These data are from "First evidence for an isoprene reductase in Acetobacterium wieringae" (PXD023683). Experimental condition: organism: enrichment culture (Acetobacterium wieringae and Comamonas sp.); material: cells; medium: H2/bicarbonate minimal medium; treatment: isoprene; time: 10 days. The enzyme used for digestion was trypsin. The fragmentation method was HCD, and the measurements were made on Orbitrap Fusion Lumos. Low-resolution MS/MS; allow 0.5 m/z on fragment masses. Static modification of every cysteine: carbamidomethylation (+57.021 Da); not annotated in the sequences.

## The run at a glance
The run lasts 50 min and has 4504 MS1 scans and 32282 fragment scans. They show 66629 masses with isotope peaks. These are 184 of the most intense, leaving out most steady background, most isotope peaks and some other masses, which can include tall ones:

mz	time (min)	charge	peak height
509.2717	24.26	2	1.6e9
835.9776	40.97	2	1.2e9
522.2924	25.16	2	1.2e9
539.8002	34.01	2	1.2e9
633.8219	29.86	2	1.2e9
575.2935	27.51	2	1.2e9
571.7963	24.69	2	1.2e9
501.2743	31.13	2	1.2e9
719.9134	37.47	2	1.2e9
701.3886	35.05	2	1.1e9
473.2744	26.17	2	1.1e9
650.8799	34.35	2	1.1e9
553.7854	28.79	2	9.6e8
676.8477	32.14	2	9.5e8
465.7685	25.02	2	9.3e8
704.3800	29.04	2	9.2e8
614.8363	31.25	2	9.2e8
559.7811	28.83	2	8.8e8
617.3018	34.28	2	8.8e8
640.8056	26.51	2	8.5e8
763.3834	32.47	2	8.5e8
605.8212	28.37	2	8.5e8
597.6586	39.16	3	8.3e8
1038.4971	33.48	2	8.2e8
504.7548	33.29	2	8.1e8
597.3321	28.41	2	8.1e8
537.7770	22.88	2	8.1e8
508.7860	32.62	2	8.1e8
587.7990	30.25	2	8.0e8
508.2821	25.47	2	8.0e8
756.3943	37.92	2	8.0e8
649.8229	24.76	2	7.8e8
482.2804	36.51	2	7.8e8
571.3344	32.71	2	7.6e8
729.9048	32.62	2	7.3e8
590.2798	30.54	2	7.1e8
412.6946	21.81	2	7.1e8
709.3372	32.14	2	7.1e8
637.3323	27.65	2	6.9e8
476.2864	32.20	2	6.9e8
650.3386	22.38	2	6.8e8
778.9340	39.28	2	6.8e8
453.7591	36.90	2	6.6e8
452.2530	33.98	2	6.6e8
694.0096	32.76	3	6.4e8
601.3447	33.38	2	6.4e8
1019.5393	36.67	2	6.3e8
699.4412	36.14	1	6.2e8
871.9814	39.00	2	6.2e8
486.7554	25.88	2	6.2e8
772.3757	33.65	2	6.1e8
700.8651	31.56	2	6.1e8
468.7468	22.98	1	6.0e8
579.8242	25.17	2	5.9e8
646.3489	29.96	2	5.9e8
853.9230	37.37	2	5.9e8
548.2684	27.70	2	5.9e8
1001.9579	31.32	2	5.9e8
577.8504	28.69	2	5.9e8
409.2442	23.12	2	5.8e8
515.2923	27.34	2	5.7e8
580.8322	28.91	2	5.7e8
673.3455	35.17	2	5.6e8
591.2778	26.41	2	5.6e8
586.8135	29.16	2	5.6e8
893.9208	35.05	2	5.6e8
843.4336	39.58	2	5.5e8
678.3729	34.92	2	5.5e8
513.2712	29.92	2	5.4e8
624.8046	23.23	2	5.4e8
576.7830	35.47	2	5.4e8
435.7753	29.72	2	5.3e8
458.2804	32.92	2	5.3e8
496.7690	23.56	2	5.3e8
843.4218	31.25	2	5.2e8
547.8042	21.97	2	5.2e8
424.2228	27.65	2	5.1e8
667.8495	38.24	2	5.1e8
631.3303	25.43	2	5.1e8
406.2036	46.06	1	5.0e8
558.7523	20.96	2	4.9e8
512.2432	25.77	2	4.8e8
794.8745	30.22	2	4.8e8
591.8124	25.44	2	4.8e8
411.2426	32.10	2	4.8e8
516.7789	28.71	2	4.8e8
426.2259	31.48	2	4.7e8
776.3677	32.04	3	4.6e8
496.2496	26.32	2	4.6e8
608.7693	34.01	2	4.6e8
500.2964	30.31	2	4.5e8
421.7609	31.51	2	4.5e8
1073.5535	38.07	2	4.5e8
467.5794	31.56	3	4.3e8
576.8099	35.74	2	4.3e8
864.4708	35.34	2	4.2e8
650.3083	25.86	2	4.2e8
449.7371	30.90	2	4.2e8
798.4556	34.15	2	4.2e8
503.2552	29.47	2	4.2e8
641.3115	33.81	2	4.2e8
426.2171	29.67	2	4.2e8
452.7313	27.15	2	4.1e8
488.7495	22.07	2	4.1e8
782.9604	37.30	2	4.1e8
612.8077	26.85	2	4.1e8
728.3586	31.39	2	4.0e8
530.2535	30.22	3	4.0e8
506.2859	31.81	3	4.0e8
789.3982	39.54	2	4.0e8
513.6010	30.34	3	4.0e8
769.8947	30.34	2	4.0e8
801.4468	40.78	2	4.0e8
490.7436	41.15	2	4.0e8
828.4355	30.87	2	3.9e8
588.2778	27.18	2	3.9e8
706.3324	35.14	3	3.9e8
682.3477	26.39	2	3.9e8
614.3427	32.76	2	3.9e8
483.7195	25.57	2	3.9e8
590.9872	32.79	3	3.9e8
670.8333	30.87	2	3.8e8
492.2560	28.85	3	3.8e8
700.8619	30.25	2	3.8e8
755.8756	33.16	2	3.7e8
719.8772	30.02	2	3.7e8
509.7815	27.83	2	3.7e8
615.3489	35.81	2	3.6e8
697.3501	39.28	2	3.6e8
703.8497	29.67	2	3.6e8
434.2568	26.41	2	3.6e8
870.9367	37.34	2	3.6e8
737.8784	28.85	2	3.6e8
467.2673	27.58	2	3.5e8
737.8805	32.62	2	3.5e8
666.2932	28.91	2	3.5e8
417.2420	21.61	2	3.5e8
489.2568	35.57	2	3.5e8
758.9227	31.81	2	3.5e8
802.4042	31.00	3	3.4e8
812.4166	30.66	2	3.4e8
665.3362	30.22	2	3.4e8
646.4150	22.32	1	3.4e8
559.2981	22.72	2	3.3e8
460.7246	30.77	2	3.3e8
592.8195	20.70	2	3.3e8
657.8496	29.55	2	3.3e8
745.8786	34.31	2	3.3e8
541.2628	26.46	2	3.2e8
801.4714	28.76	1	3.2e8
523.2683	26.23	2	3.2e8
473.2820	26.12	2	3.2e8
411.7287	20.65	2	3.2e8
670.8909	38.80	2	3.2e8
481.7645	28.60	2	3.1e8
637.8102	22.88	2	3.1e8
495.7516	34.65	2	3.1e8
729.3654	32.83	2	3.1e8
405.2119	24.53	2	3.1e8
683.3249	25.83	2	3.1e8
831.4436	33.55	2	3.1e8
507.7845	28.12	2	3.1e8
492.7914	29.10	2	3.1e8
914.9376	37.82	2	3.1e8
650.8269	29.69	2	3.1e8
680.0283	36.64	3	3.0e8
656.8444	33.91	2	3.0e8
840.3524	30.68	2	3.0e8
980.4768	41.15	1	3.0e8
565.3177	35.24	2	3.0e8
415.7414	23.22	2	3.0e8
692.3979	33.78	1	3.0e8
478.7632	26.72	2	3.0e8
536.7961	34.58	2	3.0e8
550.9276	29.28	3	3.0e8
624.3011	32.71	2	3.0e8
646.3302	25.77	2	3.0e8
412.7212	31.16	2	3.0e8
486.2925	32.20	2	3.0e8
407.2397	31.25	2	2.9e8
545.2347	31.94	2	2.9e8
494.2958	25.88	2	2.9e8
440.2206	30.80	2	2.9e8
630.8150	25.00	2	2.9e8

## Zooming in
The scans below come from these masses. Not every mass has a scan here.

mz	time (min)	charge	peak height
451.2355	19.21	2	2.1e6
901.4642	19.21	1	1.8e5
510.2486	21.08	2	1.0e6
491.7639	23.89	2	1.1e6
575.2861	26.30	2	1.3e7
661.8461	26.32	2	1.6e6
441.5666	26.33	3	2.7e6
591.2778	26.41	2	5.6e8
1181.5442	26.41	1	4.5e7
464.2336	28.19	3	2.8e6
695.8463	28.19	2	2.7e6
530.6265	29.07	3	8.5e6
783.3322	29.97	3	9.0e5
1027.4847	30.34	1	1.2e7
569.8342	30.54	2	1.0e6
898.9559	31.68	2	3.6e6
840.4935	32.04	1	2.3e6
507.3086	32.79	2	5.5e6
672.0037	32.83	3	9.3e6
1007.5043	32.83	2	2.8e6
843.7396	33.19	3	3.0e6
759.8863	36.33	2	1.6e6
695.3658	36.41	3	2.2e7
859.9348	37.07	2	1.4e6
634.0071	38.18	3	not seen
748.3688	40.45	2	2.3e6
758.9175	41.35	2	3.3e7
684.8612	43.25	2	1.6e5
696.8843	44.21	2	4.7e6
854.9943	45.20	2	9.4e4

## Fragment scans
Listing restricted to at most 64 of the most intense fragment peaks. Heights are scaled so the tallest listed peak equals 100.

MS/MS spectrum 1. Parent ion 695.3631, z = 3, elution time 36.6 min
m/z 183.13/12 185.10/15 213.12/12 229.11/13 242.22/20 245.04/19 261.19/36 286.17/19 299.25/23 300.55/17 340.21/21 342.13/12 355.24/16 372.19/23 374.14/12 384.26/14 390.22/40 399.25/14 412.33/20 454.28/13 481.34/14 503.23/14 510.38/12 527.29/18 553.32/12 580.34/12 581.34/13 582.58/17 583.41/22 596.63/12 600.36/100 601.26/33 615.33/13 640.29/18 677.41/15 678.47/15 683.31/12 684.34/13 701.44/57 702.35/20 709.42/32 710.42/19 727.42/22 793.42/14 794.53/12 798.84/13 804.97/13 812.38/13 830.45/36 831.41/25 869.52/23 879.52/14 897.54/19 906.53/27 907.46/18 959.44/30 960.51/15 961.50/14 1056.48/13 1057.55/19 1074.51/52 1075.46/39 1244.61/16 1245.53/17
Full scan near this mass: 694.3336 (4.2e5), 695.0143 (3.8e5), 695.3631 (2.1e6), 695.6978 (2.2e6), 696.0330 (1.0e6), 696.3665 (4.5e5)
Call: IQGLVESIGLDEETPIENK (firm)
Ion assignments: [(261.19, "y2"), (390.22, "y3"), (503.23, "y4"), (600.36, "y5"), (701.44, "y6"), (830.45, "y7"), (959.44, "y8"), (1074.51, "y9"), (1244.61, "y11"), (242.22, "b2"), (299.25, "b3"), (412.33, "b4"), (640.29, "b6"), (727.42, "b7"), (897.54, "b9"), (372.19, "y3-H2O"), (684.34, "y6-NH3"), (1056.48, "y9-H2O"), (709.42, "b7-H2O"), (879.52, "b9-H2O"), (384.26, "a4"), (601.26, "y5 13C"), (702.35, "y6 13C"), (960.51, "y8 13C"), (1075.46, "y9 13C")]

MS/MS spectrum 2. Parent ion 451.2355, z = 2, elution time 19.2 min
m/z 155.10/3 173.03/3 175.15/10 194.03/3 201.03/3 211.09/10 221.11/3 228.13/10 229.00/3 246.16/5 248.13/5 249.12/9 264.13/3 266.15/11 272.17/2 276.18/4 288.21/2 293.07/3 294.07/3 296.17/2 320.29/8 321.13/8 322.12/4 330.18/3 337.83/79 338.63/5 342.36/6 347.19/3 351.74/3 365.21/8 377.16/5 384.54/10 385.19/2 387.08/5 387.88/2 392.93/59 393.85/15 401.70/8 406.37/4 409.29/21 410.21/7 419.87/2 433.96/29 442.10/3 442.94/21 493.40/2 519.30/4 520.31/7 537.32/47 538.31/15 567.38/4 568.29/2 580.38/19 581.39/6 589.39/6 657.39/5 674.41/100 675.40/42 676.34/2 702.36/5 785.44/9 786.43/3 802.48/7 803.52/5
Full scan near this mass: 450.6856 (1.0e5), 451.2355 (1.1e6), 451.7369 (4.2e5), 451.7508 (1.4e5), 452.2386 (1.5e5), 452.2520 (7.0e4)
Call: VQHQYAR (firm)
Ion assignments: [(175.15, "y1"), (246.16, "y2"), (409.29, "y3"), (537.32, "y4"), (674.41, "y5"), (337.83, "y5^2"), (802.48, "y6"), (228.13, "b2"), (365.21, "b3"), (493.40, "b4"), (519.30, "y4-H2O"), (520.31, "y4-NH3"), (657.39, "y5-NH3"), (785.44, "y6-NH3"), (211.09, "b2-NH3"), (347.19, "b3-H2O"), (410.21, "y3 13C"), (538.31, "y4 13C"), (675.40, "y5 13C"), (786.43, "y6-NH3 13C"), (803.52, "y6 13C")]

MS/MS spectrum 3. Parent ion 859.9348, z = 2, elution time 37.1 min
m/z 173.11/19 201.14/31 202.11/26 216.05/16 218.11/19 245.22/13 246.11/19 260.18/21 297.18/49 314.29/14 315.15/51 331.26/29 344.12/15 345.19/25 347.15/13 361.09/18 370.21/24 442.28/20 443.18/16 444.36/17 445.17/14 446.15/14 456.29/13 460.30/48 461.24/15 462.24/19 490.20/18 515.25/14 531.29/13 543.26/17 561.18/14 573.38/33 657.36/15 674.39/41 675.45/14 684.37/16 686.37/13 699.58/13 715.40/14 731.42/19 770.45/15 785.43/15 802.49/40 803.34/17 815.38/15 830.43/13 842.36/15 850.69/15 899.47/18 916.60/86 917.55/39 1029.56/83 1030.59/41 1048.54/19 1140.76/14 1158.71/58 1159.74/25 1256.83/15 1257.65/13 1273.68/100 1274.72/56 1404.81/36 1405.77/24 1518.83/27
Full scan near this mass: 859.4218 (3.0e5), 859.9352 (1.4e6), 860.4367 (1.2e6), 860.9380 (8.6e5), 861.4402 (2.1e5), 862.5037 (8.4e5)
Call: VTNMDELNQTLEAIK (firm)
Ion assignments: [(260.18, "y2"), (331.26, "y3"), (460.30, "y4"), (573.38, "y5"), (674.39, "y6"), (802.49, "y7"), (916.60, "y8"), (1029.56, "y9"), (515.25, "y9^2"), (1158.71, "y10"), (1273.68, "y11"), (1404.81, "y12"), (1518.83, "y13"), (201.14, "b2"), (315.15, "b3"), (561.18, "b5"), (314.29, "y3-NH3"), (442.28, "y4-H2O"), (657.36, "y6-NH3"), (297.18, "b3-H2O"), (543.26, "b5-H2O"), (173.11, "a2"), (785.43, "y7-NH3 or b7-H2O"), (899.47, "y8-NH3 or b8-H2O"), (461.24, "y4 13C"), (675.45, "y6 13C"), (917.55, "y8 13C"), (1030.59, "y9 13C"), (1159.74, "y10 13C"), (1274.72, "y11 13C"), (1405.77, "y12 13C")]

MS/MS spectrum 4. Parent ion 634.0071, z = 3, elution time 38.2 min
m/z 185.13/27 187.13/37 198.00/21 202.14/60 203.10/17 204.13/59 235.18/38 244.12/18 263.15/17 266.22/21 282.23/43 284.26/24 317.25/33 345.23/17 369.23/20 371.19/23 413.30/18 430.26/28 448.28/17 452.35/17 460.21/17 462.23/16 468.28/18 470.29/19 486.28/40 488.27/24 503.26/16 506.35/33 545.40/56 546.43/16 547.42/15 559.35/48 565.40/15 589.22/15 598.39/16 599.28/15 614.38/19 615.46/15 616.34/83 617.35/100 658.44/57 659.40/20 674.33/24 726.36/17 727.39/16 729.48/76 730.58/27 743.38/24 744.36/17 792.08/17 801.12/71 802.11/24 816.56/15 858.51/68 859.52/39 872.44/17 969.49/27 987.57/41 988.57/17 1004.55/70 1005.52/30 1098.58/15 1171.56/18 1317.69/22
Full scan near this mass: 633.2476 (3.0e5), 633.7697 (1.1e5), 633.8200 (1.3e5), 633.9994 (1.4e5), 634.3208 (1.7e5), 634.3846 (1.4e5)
Call: VSIPSVSDQEEALDLIGK (good)
Ion assignments: [(204.13, "y2"), (317.25, "y3"), (430.26, "y4"), (545.40, "y5"), (658.44, "y6"), (729.48, "y7"), (858.51, "y8"), (987.57, "y9"), (1317.69, "y12"), (801.12, "y15^2"), (187.13, "b2"), (1171.56, "b11"), (413.30, "y4-NH3"), (1098.58, "y10-NH3"), (743.38, "y14-H2O^2"), (282.23, "b3-H2O"), (565.40, "b6-H2O"), (448.28, "b9-H2O^2"), (369.23, "a4"), (546.43, "y5 13C"), (730.58, "y7 13C"), (859.52, "y8 13C"), (988.57, "y9 13C")]

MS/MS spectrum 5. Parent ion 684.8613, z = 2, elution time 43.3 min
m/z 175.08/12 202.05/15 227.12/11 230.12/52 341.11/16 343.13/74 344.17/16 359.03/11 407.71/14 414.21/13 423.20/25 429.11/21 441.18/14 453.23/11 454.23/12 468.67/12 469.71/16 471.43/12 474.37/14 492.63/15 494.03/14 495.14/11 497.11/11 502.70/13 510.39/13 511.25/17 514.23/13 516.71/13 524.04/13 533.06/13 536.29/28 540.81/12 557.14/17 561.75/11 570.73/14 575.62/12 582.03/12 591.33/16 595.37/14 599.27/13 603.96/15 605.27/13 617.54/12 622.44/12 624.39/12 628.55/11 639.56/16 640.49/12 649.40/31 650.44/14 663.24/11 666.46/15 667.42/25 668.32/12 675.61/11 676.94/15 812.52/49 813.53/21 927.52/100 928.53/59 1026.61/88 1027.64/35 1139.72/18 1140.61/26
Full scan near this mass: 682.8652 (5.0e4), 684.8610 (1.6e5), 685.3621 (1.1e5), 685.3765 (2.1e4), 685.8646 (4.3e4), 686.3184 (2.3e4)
Call: NDLVDYLITFR (firm)
Ion assignments: [(175.08, "y1"), (423.20, "y3"), (536.29, "y4"), (649.40, "y5"), (812.52, "y6"), (927.52, "y7"), (1026.61, "y8"), (1139.72, "y9"), (230.12, "b2"), (343.13, "b3"), (202.05, "a2"), (414.21, "a4"), (650.44, "y5 13C"), (813.53, "y6 13C"), (928.53, "y7 13C"), (1027.64, "y8 13C")]

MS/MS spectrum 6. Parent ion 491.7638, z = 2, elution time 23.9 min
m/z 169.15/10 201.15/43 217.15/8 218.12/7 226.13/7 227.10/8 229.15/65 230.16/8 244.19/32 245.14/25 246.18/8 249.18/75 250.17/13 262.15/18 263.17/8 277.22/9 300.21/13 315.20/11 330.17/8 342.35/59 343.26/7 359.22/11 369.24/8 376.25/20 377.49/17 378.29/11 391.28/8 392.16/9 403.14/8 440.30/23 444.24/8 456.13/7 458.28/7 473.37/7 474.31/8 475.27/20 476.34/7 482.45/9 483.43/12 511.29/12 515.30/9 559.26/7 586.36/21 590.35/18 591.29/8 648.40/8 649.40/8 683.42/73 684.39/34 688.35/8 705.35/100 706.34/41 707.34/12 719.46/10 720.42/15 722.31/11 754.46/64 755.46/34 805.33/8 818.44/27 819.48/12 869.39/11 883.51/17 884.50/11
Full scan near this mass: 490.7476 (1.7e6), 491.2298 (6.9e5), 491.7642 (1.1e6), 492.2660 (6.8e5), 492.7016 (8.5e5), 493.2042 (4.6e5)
Call: VEAPAAEAPK (firm)
Ion assignments: [(244.19, "y2"), (315.20, "y3"), (444.24, "y4"), (515.30, "y5"), (586.36, "y6"), (683.42, "y7"), (342.35, "y7^2"), (754.46, "y8"), (883.51, "y9"), (229.15, "b2"), (300.21, "b3"), (226.13, "y2-H2O"), (227.10, "y2-NH3"), (818.44, "b9-H2O"), (201.15, "a2"), (369.24, "a4"), (440.30, "a5"), (511.29, "a6"), (684.39, "y7 13C"), (755.46, "y8 13C"), (819.48, "b9-H2O 13C"), (884.50, "y9 13C")]

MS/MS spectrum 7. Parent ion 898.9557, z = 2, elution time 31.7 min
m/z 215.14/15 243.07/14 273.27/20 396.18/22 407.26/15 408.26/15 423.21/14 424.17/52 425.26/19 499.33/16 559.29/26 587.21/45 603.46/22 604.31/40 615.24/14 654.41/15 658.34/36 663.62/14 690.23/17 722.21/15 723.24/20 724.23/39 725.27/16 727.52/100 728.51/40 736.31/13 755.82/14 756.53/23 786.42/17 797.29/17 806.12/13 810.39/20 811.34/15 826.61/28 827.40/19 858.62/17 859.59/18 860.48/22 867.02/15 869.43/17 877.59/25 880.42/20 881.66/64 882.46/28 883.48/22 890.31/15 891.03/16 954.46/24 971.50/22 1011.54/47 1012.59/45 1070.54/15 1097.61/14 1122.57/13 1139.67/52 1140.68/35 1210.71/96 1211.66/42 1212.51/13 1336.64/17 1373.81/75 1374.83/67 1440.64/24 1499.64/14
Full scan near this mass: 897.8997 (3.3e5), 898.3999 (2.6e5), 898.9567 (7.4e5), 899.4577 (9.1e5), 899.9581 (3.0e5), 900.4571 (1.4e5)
Call: [Carbamyl]-NEHYAQGQVPLQTLR (fair)
Ion assignments: [(727.52, "y6"), (826.61, "y7"), (1011.54, "y9"), (1139.67, "y10"), (1210.71, "y11"), (1373.81, "y12"), (424.17, "b3"), (587.21, "b4"), (658.34, "b5"), (786.42, "b6"), (971.50, "b8"), (1070.54, "b9"), (499.33, "y4-H2O"), (407.26, "b3-NH3"), (396.18, "a3"), (559.29, "a4"), (954.46, "y8 or b8-NH3"), (890.31, "precursor-H2O^2"), (425.26, "b3 13C"), (728.51, "y6 13C"), (1140.68, "y10 13C"), (1211.66, "y11 13C"), (1374.83, "y12 13C")]

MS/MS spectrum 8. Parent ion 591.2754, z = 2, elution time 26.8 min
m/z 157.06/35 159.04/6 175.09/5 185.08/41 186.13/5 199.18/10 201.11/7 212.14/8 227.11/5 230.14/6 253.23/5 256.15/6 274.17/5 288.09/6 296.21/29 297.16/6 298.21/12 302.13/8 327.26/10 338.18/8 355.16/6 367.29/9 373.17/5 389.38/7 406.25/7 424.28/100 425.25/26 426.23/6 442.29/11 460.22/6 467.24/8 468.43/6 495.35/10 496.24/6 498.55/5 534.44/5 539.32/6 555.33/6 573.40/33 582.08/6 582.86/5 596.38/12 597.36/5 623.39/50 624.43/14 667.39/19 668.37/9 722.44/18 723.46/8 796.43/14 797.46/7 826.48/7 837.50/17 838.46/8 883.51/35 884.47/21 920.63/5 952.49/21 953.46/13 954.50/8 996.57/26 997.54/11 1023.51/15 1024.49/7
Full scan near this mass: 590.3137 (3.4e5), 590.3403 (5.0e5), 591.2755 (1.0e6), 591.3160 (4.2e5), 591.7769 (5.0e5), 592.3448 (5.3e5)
Call: ASADDVGVEYR (firm)
Ion assignments: [(175.09, "y1"), (338.18, "y2"), (467.24, "y3"), (623.39, "y5"), (722.44, "y6"), (837.50, "y7"), (952.49, "y8"), (1023.51, "y9"), (159.04, "b2"), (230.14, "b3"), (460.22, "b5"), (157.06, "y1-H2O"), (212.14, "b3-H2O"), (327.26, "b4-H2O"), (442.29, "b5-H2O"), (826.48, "b9-H2O"), (624.43, "y5 13C"), (723.46, "y6 13C"), (838.46, "y7 13C"), (953.46, "y8 13C"), (1024.49, "y9 13C")]

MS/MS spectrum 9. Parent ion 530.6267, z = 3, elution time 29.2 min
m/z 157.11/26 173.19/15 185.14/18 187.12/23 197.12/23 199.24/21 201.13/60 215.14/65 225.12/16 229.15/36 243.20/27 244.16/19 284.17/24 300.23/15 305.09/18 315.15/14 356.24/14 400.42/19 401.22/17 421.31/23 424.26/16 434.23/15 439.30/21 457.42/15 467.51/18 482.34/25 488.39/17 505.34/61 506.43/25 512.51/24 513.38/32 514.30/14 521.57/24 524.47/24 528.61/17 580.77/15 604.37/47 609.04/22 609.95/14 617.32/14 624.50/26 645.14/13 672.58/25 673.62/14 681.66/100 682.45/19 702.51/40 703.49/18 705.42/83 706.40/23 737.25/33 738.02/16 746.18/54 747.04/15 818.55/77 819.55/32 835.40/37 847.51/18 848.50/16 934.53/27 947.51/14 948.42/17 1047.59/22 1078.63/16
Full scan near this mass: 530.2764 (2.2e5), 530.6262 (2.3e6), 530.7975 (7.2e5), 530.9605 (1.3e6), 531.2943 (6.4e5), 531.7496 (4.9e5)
Call: VENSILSHDVVIHK (firm)
Ion assignments: [(284.17, "y2"), (847.51, "y7"), (424.26, "y7^2"), (934.53, "y8"), (1047.59, "y9"), (524.47, "y9^2"), (580.77, "y10^2"), (624.50, "y11^2"), (681.66, "y12^2"), (746.18, "y13^2"), (229.15, "b2"), (201.13, "a2"), (315.15, "a3")]

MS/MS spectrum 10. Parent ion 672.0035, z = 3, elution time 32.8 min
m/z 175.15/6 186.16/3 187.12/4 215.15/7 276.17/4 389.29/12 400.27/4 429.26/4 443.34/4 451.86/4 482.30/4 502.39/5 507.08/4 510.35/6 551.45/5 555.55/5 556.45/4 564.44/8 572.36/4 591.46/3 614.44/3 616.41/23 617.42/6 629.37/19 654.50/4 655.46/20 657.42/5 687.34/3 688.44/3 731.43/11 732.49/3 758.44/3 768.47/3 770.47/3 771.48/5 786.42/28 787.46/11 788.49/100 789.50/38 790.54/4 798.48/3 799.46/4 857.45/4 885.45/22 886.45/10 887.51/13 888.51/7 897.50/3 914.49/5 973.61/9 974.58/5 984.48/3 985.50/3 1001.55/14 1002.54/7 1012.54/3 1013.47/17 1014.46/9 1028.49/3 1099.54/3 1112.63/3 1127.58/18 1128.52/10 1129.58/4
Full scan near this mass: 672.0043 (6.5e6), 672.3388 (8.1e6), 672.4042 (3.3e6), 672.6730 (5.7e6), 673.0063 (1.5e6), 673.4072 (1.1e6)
Call: VDSAHFEVQNVGDNIITR (firm)
Ion assignments: [(175.15, "y1"), (276.17, "y2"), (389.29, "y3"), (502.39, "y4"), (616.41, "y5"), (731.43, "y6"), (788.49, "y7"), (887.51, "y8"), (1001.55, "y9"), (215.15, "b2"), (510.35, "b5"), (657.42, "b6"), (786.42, "b7"), (885.45, "b8"), (1013.47, "b9"), (1127.58, "b10"), (564.44, "b10^2"), (770.47, "y7-H2O"), (771.48, "y7-NH3"), (1112.63, "y10-NH3"), (482.30, "a5"), (629.37, "a6"), (617.42, "y5 13C"), (732.49, "y6 13C"), (787.46, "b7 13C"), (789.50, "y7 13C"), (886.45, "b8 13C"), (888.51, "y8 13C"), (1002.54, "y9 13C"), (1014.46, "b9 13C"), (1128.52, "b10 13C")]

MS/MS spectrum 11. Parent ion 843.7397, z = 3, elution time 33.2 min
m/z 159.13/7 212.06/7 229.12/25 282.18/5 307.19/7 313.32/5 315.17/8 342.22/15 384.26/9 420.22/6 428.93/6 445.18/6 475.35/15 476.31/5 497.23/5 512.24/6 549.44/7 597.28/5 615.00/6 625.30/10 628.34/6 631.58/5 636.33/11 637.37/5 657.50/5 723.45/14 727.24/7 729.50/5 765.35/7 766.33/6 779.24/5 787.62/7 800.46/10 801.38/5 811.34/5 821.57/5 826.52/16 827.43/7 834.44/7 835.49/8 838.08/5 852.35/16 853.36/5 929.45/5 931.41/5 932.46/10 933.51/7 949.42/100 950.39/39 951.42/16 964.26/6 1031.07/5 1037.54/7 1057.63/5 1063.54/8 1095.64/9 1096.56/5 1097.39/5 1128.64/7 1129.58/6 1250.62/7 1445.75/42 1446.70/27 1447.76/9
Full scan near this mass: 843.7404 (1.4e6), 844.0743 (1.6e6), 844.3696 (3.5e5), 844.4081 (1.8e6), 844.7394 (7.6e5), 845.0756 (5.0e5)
Call: NNIEEGIWKPNTAIPSESEMNR (firm)
Ion assignments: [(420.22, "y3"), (636.33, "y5"), (765.35, "y6"), (852.35, "y7"), (949.42, "y8"), (475.35, "y8^2"), (1445.75, "y13"), (723.45, "y13^2"), (787.62, "y14^2"), (625.30, "y16^3"), (229.12, "b2"), (342.22, "b3"), (834.44, "y7-H2O"), (931.41, "y8-H2O"), (932.46, "y8-NH3"), (212.06, "b2-NH3"), (159.13, "immonium W"), (637.37, "y5 13C"), (853.36, "y7 13C"), (933.51, "y8-NH3 13C"), (950.39, "y8 13C"), (1446.70, "y13 13C")]

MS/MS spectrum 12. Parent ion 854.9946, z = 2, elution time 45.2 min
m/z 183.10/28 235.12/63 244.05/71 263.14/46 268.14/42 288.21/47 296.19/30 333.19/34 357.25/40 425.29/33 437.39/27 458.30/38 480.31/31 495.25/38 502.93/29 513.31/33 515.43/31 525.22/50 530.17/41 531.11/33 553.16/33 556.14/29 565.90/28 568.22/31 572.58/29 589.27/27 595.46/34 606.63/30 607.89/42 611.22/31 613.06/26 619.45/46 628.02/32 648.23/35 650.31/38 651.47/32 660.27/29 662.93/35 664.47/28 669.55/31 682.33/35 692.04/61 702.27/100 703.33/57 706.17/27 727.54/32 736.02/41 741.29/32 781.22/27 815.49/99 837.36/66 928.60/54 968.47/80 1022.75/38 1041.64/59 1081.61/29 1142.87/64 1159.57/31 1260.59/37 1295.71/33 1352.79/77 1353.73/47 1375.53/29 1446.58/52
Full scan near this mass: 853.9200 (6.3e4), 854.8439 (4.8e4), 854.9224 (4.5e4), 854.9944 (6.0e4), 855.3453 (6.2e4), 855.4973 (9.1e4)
Call: ENLPLTLLLGDVNGLK (firm)
Ion assignments: [(702.27, "y7"), (815.49, "y8"), (928.60, "y9"), (1041.64, "y10"), (1142.87, "y11"), (1352.79, "y13"), (244.05, "b2"), (357.25, "b3"), (650.31, "b6-H2O"), (703.33, "y7 13C"), (1353.73, "y13 13C")]

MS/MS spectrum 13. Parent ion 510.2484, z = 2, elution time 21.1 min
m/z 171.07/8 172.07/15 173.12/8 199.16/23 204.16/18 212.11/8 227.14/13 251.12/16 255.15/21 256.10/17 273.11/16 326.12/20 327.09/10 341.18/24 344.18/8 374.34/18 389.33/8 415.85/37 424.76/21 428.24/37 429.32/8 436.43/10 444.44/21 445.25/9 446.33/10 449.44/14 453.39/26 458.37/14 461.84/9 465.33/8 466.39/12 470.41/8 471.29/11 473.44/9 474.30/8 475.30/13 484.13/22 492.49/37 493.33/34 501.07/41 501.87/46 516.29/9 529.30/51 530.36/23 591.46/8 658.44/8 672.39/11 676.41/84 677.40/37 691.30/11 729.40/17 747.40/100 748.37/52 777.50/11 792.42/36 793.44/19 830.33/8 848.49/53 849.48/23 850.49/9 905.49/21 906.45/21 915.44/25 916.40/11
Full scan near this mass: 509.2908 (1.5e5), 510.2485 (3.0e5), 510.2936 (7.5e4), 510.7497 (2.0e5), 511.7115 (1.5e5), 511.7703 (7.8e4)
Call: NGTAFTSHGK (firm)
Ion assignments: [(204.16, "y2"), (341.18, "y3"), (428.24, "y4"), (529.30, "y5"), (676.41, "y6"), (747.40, "y7"), (374.34, "y7^2"), (848.49, "y8"), (424.76, "y8^2"), (905.49, "y9"), (453.39, "y9^2"), (172.07, "b2"), (273.11, "b3"), (344.18, "b4"), (729.40, "y7-H2O"), (255.15, "b3-H2O"), (326.12, "b4-H2O"), (501.07, "precursor-H2O^2"), (429.32, "y4 13C"), (530.36, "y5 13C"), (677.40, "y6 13C"), (748.37, "y7 13C"), (849.48, "y8 13C")]

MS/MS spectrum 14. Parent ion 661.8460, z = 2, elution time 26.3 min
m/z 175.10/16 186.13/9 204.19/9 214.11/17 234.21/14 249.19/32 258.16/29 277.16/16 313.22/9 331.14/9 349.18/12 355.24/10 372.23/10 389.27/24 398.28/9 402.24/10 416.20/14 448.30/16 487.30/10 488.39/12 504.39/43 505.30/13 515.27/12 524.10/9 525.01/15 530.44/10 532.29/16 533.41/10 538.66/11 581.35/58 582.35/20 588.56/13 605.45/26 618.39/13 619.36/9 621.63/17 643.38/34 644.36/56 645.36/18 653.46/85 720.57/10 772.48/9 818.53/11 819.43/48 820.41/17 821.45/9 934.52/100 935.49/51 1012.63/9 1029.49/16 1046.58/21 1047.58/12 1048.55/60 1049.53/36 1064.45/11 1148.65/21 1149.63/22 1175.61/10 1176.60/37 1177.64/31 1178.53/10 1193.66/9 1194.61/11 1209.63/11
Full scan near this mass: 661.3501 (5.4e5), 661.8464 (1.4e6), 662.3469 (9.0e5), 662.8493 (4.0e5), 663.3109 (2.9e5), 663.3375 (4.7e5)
Call: IYARPFADNQK (firm)
Ion assignments: [(389.27, "y3"), (819.43, "y7"), (488.39, "y8^2"), (1046.58, "y9"), (1209.63, "y10"), (605.45, "y10^2"), (277.16, "b2"), (934.52, "b8"), (1048.55, "b9"), (1176.60, "b10"), (258.16, "y2-NH3"), (372.23, "y3-NH3"), (249.19, "a2"), (1148.65, "a10"), (487.30, "b4-NH3 or y4-NH3"), (504.39, "b4 or y4"), (820.41, "y7 13C"), (935.49, "b8 13C"), (1047.58, "y9 13C"), (1049.53, "b9 13C"), (1177.64, "b10 13C")]

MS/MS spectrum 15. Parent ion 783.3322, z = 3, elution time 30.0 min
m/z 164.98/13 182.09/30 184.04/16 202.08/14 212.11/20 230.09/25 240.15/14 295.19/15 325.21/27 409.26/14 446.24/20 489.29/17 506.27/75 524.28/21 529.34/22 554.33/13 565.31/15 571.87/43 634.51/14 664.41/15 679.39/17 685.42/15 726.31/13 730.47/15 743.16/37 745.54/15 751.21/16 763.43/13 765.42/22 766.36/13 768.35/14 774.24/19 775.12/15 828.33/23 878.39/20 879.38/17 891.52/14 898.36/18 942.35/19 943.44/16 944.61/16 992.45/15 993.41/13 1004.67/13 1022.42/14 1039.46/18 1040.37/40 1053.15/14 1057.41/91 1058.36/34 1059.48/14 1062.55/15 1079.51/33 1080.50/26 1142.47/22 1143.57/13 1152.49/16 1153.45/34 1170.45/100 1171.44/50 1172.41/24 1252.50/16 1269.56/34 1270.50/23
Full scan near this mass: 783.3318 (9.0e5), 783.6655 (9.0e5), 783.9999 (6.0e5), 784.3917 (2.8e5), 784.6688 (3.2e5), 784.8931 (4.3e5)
Call: NDDDTDHEDLVSNDEKPNLY (firm)
Ion assignments: [(182.09, "y1"), (295.19, "y2"), (409.26, "y3"), (506.27, "y4"), (634.51, "y5"), (763.43, "y6"), (878.39, "y7"), (992.45, "y8"), (1079.51, "y9"), (768.35, "y13^2"), (230.09, "b2"), (942.35, "b8"), (1057.41, "b9"), (529.34, "b9^2"), (1170.45, "b10"), (1269.56, "b11"), (489.29, "y4-NH3"), (212.11, "b2-H2O"), (1040.37, "b9-NH3"), (202.08, "a2"), (1058.36, "b9 13C"), (1080.50, "y9 13C"), (1171.44, "b10 13C"), (1270.50, "b11 13C")]

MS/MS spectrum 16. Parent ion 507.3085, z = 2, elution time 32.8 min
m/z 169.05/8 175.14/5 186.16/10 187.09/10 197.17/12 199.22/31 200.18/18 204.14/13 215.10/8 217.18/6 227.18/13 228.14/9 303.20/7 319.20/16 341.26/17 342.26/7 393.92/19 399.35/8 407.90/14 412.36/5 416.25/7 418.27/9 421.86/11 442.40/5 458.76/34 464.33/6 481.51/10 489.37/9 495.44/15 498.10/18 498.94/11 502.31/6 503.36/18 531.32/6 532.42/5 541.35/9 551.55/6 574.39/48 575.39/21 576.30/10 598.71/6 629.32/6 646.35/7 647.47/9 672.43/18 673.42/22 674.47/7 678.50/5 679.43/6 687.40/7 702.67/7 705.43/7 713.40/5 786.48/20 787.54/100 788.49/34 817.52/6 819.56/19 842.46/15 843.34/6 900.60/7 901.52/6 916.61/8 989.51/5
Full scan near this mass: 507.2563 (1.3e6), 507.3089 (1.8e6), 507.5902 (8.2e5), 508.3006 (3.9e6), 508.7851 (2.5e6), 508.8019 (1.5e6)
Call: IINVASIAGR (firm)
Ion assignments: [(175.14, "y1"), (303.20, "y3"), (416.25, "y4"), (503.36, "y5"), (574.39, "y6"), (673.42, "y7"), (787.54, "y8"), (900.60, "y9"), (227.18, "b2"), (341.26, "b3"), (215.10, "y2-NH3"), (399.35, "y4-NH3"), (199.22, "a2"), (412.36, "a4"), (575.39, "y6 13C"), (674.47, "y7 13C"), (788.49, "y8 13C")]

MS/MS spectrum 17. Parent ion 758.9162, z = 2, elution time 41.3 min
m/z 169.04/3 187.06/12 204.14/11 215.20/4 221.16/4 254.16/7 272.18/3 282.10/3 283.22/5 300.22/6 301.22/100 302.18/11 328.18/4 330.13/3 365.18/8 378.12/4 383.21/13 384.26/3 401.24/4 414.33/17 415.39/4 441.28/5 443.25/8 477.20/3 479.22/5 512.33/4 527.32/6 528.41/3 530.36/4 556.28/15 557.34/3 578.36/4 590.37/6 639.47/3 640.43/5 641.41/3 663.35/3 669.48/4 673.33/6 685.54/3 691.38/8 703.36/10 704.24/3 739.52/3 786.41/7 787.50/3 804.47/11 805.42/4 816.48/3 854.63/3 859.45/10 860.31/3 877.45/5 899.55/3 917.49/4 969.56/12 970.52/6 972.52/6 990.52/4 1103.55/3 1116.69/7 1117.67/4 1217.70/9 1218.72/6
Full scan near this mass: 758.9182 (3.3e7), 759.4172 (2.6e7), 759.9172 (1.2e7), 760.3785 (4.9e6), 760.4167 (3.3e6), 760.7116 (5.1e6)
Call: EGITFDDVLLIPGK (firm)
Ion assignments: [(204.14, "y2"), (301.22, "y3"), (414.33, "y4"), (527.32, "y5"), (640.43, "y6"), (739.52, "y7"), (854.63, "y8"), (969.56, "y9"), (1116.69, "y10"), (1217.70, "y11"), (187.06, "b2"), (300.22, "b3"), (401.24, "b4"), (663.35, "b6"), (877.45, "b8"), (990.52, "b9"), (1103.55, "b10"), (283.22, "y3-H2O"), (169.04, "b2-H2O"), (282.10, "b3-H2O"), (383.21, "b4-H2O"), (530.36, "b5-H2O"), (859.45, "b8-H2O"), (972.52, "b9-H2O"), (272.18, "a3"), (384.26, "b4-H2O 13C"), (415.39, "y4 13C"), (860.31, "b8-H2O 13C"), (970.52, "y9 13C"), (1117.67, "y10 13C"), (1218.72, "y11 13C")]

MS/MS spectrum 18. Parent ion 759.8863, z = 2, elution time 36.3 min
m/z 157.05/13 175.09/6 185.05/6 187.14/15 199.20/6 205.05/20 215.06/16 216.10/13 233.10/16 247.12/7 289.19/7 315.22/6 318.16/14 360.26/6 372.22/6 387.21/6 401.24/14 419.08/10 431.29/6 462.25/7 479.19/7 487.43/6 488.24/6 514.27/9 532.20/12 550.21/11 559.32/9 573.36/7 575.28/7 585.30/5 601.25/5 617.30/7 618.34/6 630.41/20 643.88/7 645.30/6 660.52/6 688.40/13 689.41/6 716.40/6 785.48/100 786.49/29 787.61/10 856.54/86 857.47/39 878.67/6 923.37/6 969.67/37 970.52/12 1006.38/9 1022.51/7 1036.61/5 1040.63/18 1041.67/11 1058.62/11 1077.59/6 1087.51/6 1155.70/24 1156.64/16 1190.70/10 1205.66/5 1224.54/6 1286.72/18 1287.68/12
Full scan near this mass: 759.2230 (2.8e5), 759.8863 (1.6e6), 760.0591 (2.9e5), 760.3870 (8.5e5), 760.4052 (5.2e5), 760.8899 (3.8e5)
Call: TMMDAIAPATEVIR (firm)
Ion assignments: [(175.09, "y1"), (387.21, "y3"), (617.30, "y5"), (688.40, "y6"), (785.48, "y7"), (856.54, "y8"), (969.67, "y9"), (1040.63, "y10"), (1155.70, "y11"), (1286.72, "y12"), (643.88, "y12^2"), (233.10, "b2"), (479.19, "b4"), (550.21, "b5"), (157.05, "y1-H2O"), (215.06, "b2-H2O"), (532.20, "b5-H2O"), (645.30, "b6-H2O"), (716.40, "b7-H2O"), (205.05, "a2"), (689.41, "y6 13C"), (786.49, "y7 13C"), (857.47, "y8 13C"), (970.52, "y9 13C"), (1041.67, "y10 13C"), (1156.64, "y11 13C"), (1287.68, "y12 13C")]

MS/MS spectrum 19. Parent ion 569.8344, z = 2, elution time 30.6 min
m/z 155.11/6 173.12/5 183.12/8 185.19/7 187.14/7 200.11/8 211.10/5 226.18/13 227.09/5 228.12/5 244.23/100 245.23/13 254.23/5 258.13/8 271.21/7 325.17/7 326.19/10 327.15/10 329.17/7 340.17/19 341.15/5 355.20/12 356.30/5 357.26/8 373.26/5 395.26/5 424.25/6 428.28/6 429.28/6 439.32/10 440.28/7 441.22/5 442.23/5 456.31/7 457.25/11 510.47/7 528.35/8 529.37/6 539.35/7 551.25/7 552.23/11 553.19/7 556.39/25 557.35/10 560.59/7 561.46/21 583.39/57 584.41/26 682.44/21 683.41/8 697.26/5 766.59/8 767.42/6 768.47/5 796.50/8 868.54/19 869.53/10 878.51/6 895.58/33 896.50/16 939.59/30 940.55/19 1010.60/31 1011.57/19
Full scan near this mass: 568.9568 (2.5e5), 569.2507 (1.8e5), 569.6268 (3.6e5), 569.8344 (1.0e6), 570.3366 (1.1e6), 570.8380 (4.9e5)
Call: KAAWVPLEPK (firm)
Ion assignments: [(244.23, "y2"), (373.26, "y3"), (583.39, "y5"), (682.44, "y6"), (868.54, "y7"), (939.59, "y8"), (1010.60, "y9"), (200.11, "b2"), (271.21, "b3"), (457.25, "b4"), (556.39, "b5"), (766.59, "b7"), (895.58, "b8"), (226.18, "y2-H2O"), (355.20, "y3-H2O"), (183.12, "b2-NH3"), (254.23, "b3-NH3"), (439.32, "b4-H2O"), (539.35, "b5-NH3"), (878.51, "b8-NH3"), (528.35, "a5"), (557.35, "b5 13C"), (584.41, "y5 13C"), (683.41, "y6 13C"), (869.53, "y7 13C"), (896.50, "b8 13C"), (940.55, "y8 13C"), (1011.57, "y9 13C")]

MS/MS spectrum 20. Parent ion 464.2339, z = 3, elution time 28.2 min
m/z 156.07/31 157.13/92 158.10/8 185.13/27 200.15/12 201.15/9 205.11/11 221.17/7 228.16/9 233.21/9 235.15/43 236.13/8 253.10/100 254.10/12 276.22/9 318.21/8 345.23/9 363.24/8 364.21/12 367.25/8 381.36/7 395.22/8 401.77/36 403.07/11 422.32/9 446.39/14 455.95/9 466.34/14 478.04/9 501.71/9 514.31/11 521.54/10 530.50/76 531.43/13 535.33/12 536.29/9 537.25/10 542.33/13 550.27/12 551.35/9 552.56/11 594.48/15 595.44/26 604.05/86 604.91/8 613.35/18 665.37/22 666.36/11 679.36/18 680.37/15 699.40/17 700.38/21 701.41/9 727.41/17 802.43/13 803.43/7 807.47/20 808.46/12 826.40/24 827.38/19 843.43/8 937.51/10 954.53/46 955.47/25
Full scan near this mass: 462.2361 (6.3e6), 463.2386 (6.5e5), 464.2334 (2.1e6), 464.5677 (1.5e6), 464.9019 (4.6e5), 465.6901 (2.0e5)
Call: ALFGAEHANVQPH (firm)
Ion assignments: [(156.07, "y1"), (253.10, "y2"), (381.36, "y3"), (665.37, "y6"), (802.43, "y7"), (401.77, "y7^2"), (466.34, "y8^2"), (501.71, "y9^2"), (530.50, "y10^2"), (604.05, "y11^2"), (185.13, "b2"), (235.15, "y2-H2O"), (363.24, "y3-H2O"), (157.13, "a2"), (666.36, "y6 13C"), (803.43, "y7 13C")]

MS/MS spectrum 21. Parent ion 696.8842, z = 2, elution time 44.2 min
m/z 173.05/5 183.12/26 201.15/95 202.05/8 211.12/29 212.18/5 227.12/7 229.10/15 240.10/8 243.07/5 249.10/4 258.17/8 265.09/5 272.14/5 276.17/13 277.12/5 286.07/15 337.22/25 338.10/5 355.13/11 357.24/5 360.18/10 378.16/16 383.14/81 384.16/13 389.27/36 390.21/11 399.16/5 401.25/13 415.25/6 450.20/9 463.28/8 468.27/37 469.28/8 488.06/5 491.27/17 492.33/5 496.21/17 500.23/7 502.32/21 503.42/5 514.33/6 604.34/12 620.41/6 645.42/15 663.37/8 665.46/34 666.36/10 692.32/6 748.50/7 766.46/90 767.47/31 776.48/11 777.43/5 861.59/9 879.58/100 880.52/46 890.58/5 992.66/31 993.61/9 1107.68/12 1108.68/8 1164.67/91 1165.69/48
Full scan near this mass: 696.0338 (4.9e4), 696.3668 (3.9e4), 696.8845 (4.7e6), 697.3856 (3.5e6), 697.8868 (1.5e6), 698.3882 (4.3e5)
Call: EVGDILTYILEK (firm)
Ion assignments: [(276.17, "y2"), (389.27, "y3"), (502.32, "y4"), (665.46, "y5"), (766.46, "y6"), (879.58, "y7"), (992.66, "y8"), (1107.68, "y9"), (1164.67, "y10"), (229.10, "b2"), (286.07, "b3"), (401.25, "b4"), (514.33, "b5"), (748.50, "y6-H2O"), (861.59, "y7-H2O"), (211.12, "b2-H2O"), (383.14, "b4-H2O"), (496.21, "b5-H2O"), (201.15, "a2"), (384.16, "b4-H2O 13C"), (390.21, "y3 13C"), (503.42, "y4 13C"), (666.36, "y5 13C"), (767.47, "y6 13C"), (880.52, "y7 13C"), (993.61, "y8 13C"), (1108.68, "y9 13C"), (1165.69, "y10 13C")]

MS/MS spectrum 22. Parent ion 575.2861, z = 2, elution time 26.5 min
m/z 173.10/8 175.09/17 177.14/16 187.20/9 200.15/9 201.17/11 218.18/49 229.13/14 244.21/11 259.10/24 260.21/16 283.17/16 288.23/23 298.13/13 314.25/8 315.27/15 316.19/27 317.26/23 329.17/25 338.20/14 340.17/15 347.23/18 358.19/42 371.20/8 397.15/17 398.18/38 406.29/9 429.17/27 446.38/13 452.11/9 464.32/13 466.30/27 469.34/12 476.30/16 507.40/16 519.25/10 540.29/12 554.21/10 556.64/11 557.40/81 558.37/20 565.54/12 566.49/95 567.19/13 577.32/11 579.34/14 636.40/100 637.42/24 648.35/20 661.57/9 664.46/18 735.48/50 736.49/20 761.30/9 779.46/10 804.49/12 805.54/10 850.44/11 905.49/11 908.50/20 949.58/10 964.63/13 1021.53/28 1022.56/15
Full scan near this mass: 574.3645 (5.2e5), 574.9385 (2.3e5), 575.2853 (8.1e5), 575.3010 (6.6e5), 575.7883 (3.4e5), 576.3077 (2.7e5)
Call: QGNDVGIQYR (firm)
Ion assignments: [(175.09, "y1"), (338.20, "y2"), (466.30, "y3"), (579.34, "y4"), (636.40, "y5"), (735.48, "y6"), (850.44, "y7"), (964.63, "y8"), (1021.53, "y9"), (283.17, "b3-NH3"), (397.15, "b4-H2O"), (398.18, "b4-NH3"), (566.49, "precursor-H2O^2"), (637.42, "y5 13C"), (736.49, "y6 13C"), (1022.56, "y9 13C")]

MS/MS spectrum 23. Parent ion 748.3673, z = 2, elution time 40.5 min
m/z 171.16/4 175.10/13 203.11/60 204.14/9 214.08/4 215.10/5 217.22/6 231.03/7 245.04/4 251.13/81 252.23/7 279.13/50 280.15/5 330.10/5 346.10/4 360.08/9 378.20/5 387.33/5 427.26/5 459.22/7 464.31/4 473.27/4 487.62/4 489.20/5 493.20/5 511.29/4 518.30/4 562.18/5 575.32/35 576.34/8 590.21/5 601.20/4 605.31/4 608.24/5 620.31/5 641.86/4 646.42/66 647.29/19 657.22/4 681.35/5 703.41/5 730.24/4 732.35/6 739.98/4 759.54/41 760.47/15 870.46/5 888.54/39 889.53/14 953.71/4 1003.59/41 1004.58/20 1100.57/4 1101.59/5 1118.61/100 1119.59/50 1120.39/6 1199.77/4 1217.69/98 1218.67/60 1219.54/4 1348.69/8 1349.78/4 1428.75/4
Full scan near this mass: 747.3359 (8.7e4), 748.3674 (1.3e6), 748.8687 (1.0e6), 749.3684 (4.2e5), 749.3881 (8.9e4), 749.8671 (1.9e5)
Call: FMVDDEIAGMVLR (firm)
Ion assignments: [(175.10, "y1"), (387.33, "y3"), (518.30, "y4"), (575.32, "y5"), (646.42, "y6"), (759.54, "y7"), (888.54, "y8"), (1003.59, "y9"), (1118.61, "y10"), (1217.69, "y11"), (1348.69, "y12"), (279.13, "b2"), (378.20, "b3"), (493.20, "b4"), (608.24, "b5"), (870.46, "y8-H2O"), (1100.57, "y10-H2O"), (1101.59, "y10-NH3"), (1199.77, "y11-H2O"), (360.08, "b3-H2O"), (590.21, "b5-H2O"), (251.13, "a2"), (576.34, "y5 13C"), (647.29, "y6 13C"), (760.47, "y7 13C"), (889.53, "y8 13C"), (1004.58, "y9 13C"), (1119.59, "y10 13C"), (1218.67, "y11 13C"), (1349.78, "y12 13C")]

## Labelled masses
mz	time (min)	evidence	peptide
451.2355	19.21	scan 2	VQHQYAR
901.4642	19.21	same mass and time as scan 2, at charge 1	VQHQYAR
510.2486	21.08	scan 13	NGTAFTSHGK
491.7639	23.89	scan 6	VEAPAAEAPK
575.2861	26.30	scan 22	QGNDVGIQYR
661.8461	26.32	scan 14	IYARPFADNQK
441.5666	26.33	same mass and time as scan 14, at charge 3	IYARPFADNQK
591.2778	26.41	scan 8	ASADDVGVEYR
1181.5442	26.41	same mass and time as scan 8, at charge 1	ASADDVGVEYR
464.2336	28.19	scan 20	ALFGAEHANVQPH
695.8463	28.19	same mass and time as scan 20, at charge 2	ALFGAEHANVQPH
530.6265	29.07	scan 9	VENSILSHDVVIHK
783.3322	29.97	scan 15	NDDDTDHEDLVSNDEKPNLY
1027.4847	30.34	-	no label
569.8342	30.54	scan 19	KAAWVPLEPK
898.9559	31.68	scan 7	[Carbamyl]-NEHYAQGQVPLQTLR (uncertain)
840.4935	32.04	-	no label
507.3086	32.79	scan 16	IINVASIAGR
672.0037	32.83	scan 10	VDSAHFEVQNVGDNIITR
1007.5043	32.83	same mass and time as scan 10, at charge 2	VDSAHFEVQNVGDNIITR
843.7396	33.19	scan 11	NNIEEGIWKPNTAIPSESEMNR
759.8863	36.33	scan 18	TMMDAIAPATEVIR
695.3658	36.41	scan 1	IQGLVESIGLDEETPIENK
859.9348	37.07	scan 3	VTNMDELNQTLEAIK
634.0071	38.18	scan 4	VSIPSVSDQEEALDLIGK
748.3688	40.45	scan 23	FMVDDEIAGMVLR
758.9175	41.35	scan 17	EGITFDDVLLIPGK
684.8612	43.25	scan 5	NDLVDYLITFR
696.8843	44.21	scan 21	EVGDILTYILEK
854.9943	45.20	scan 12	ENLPLTLLLGDVNGLK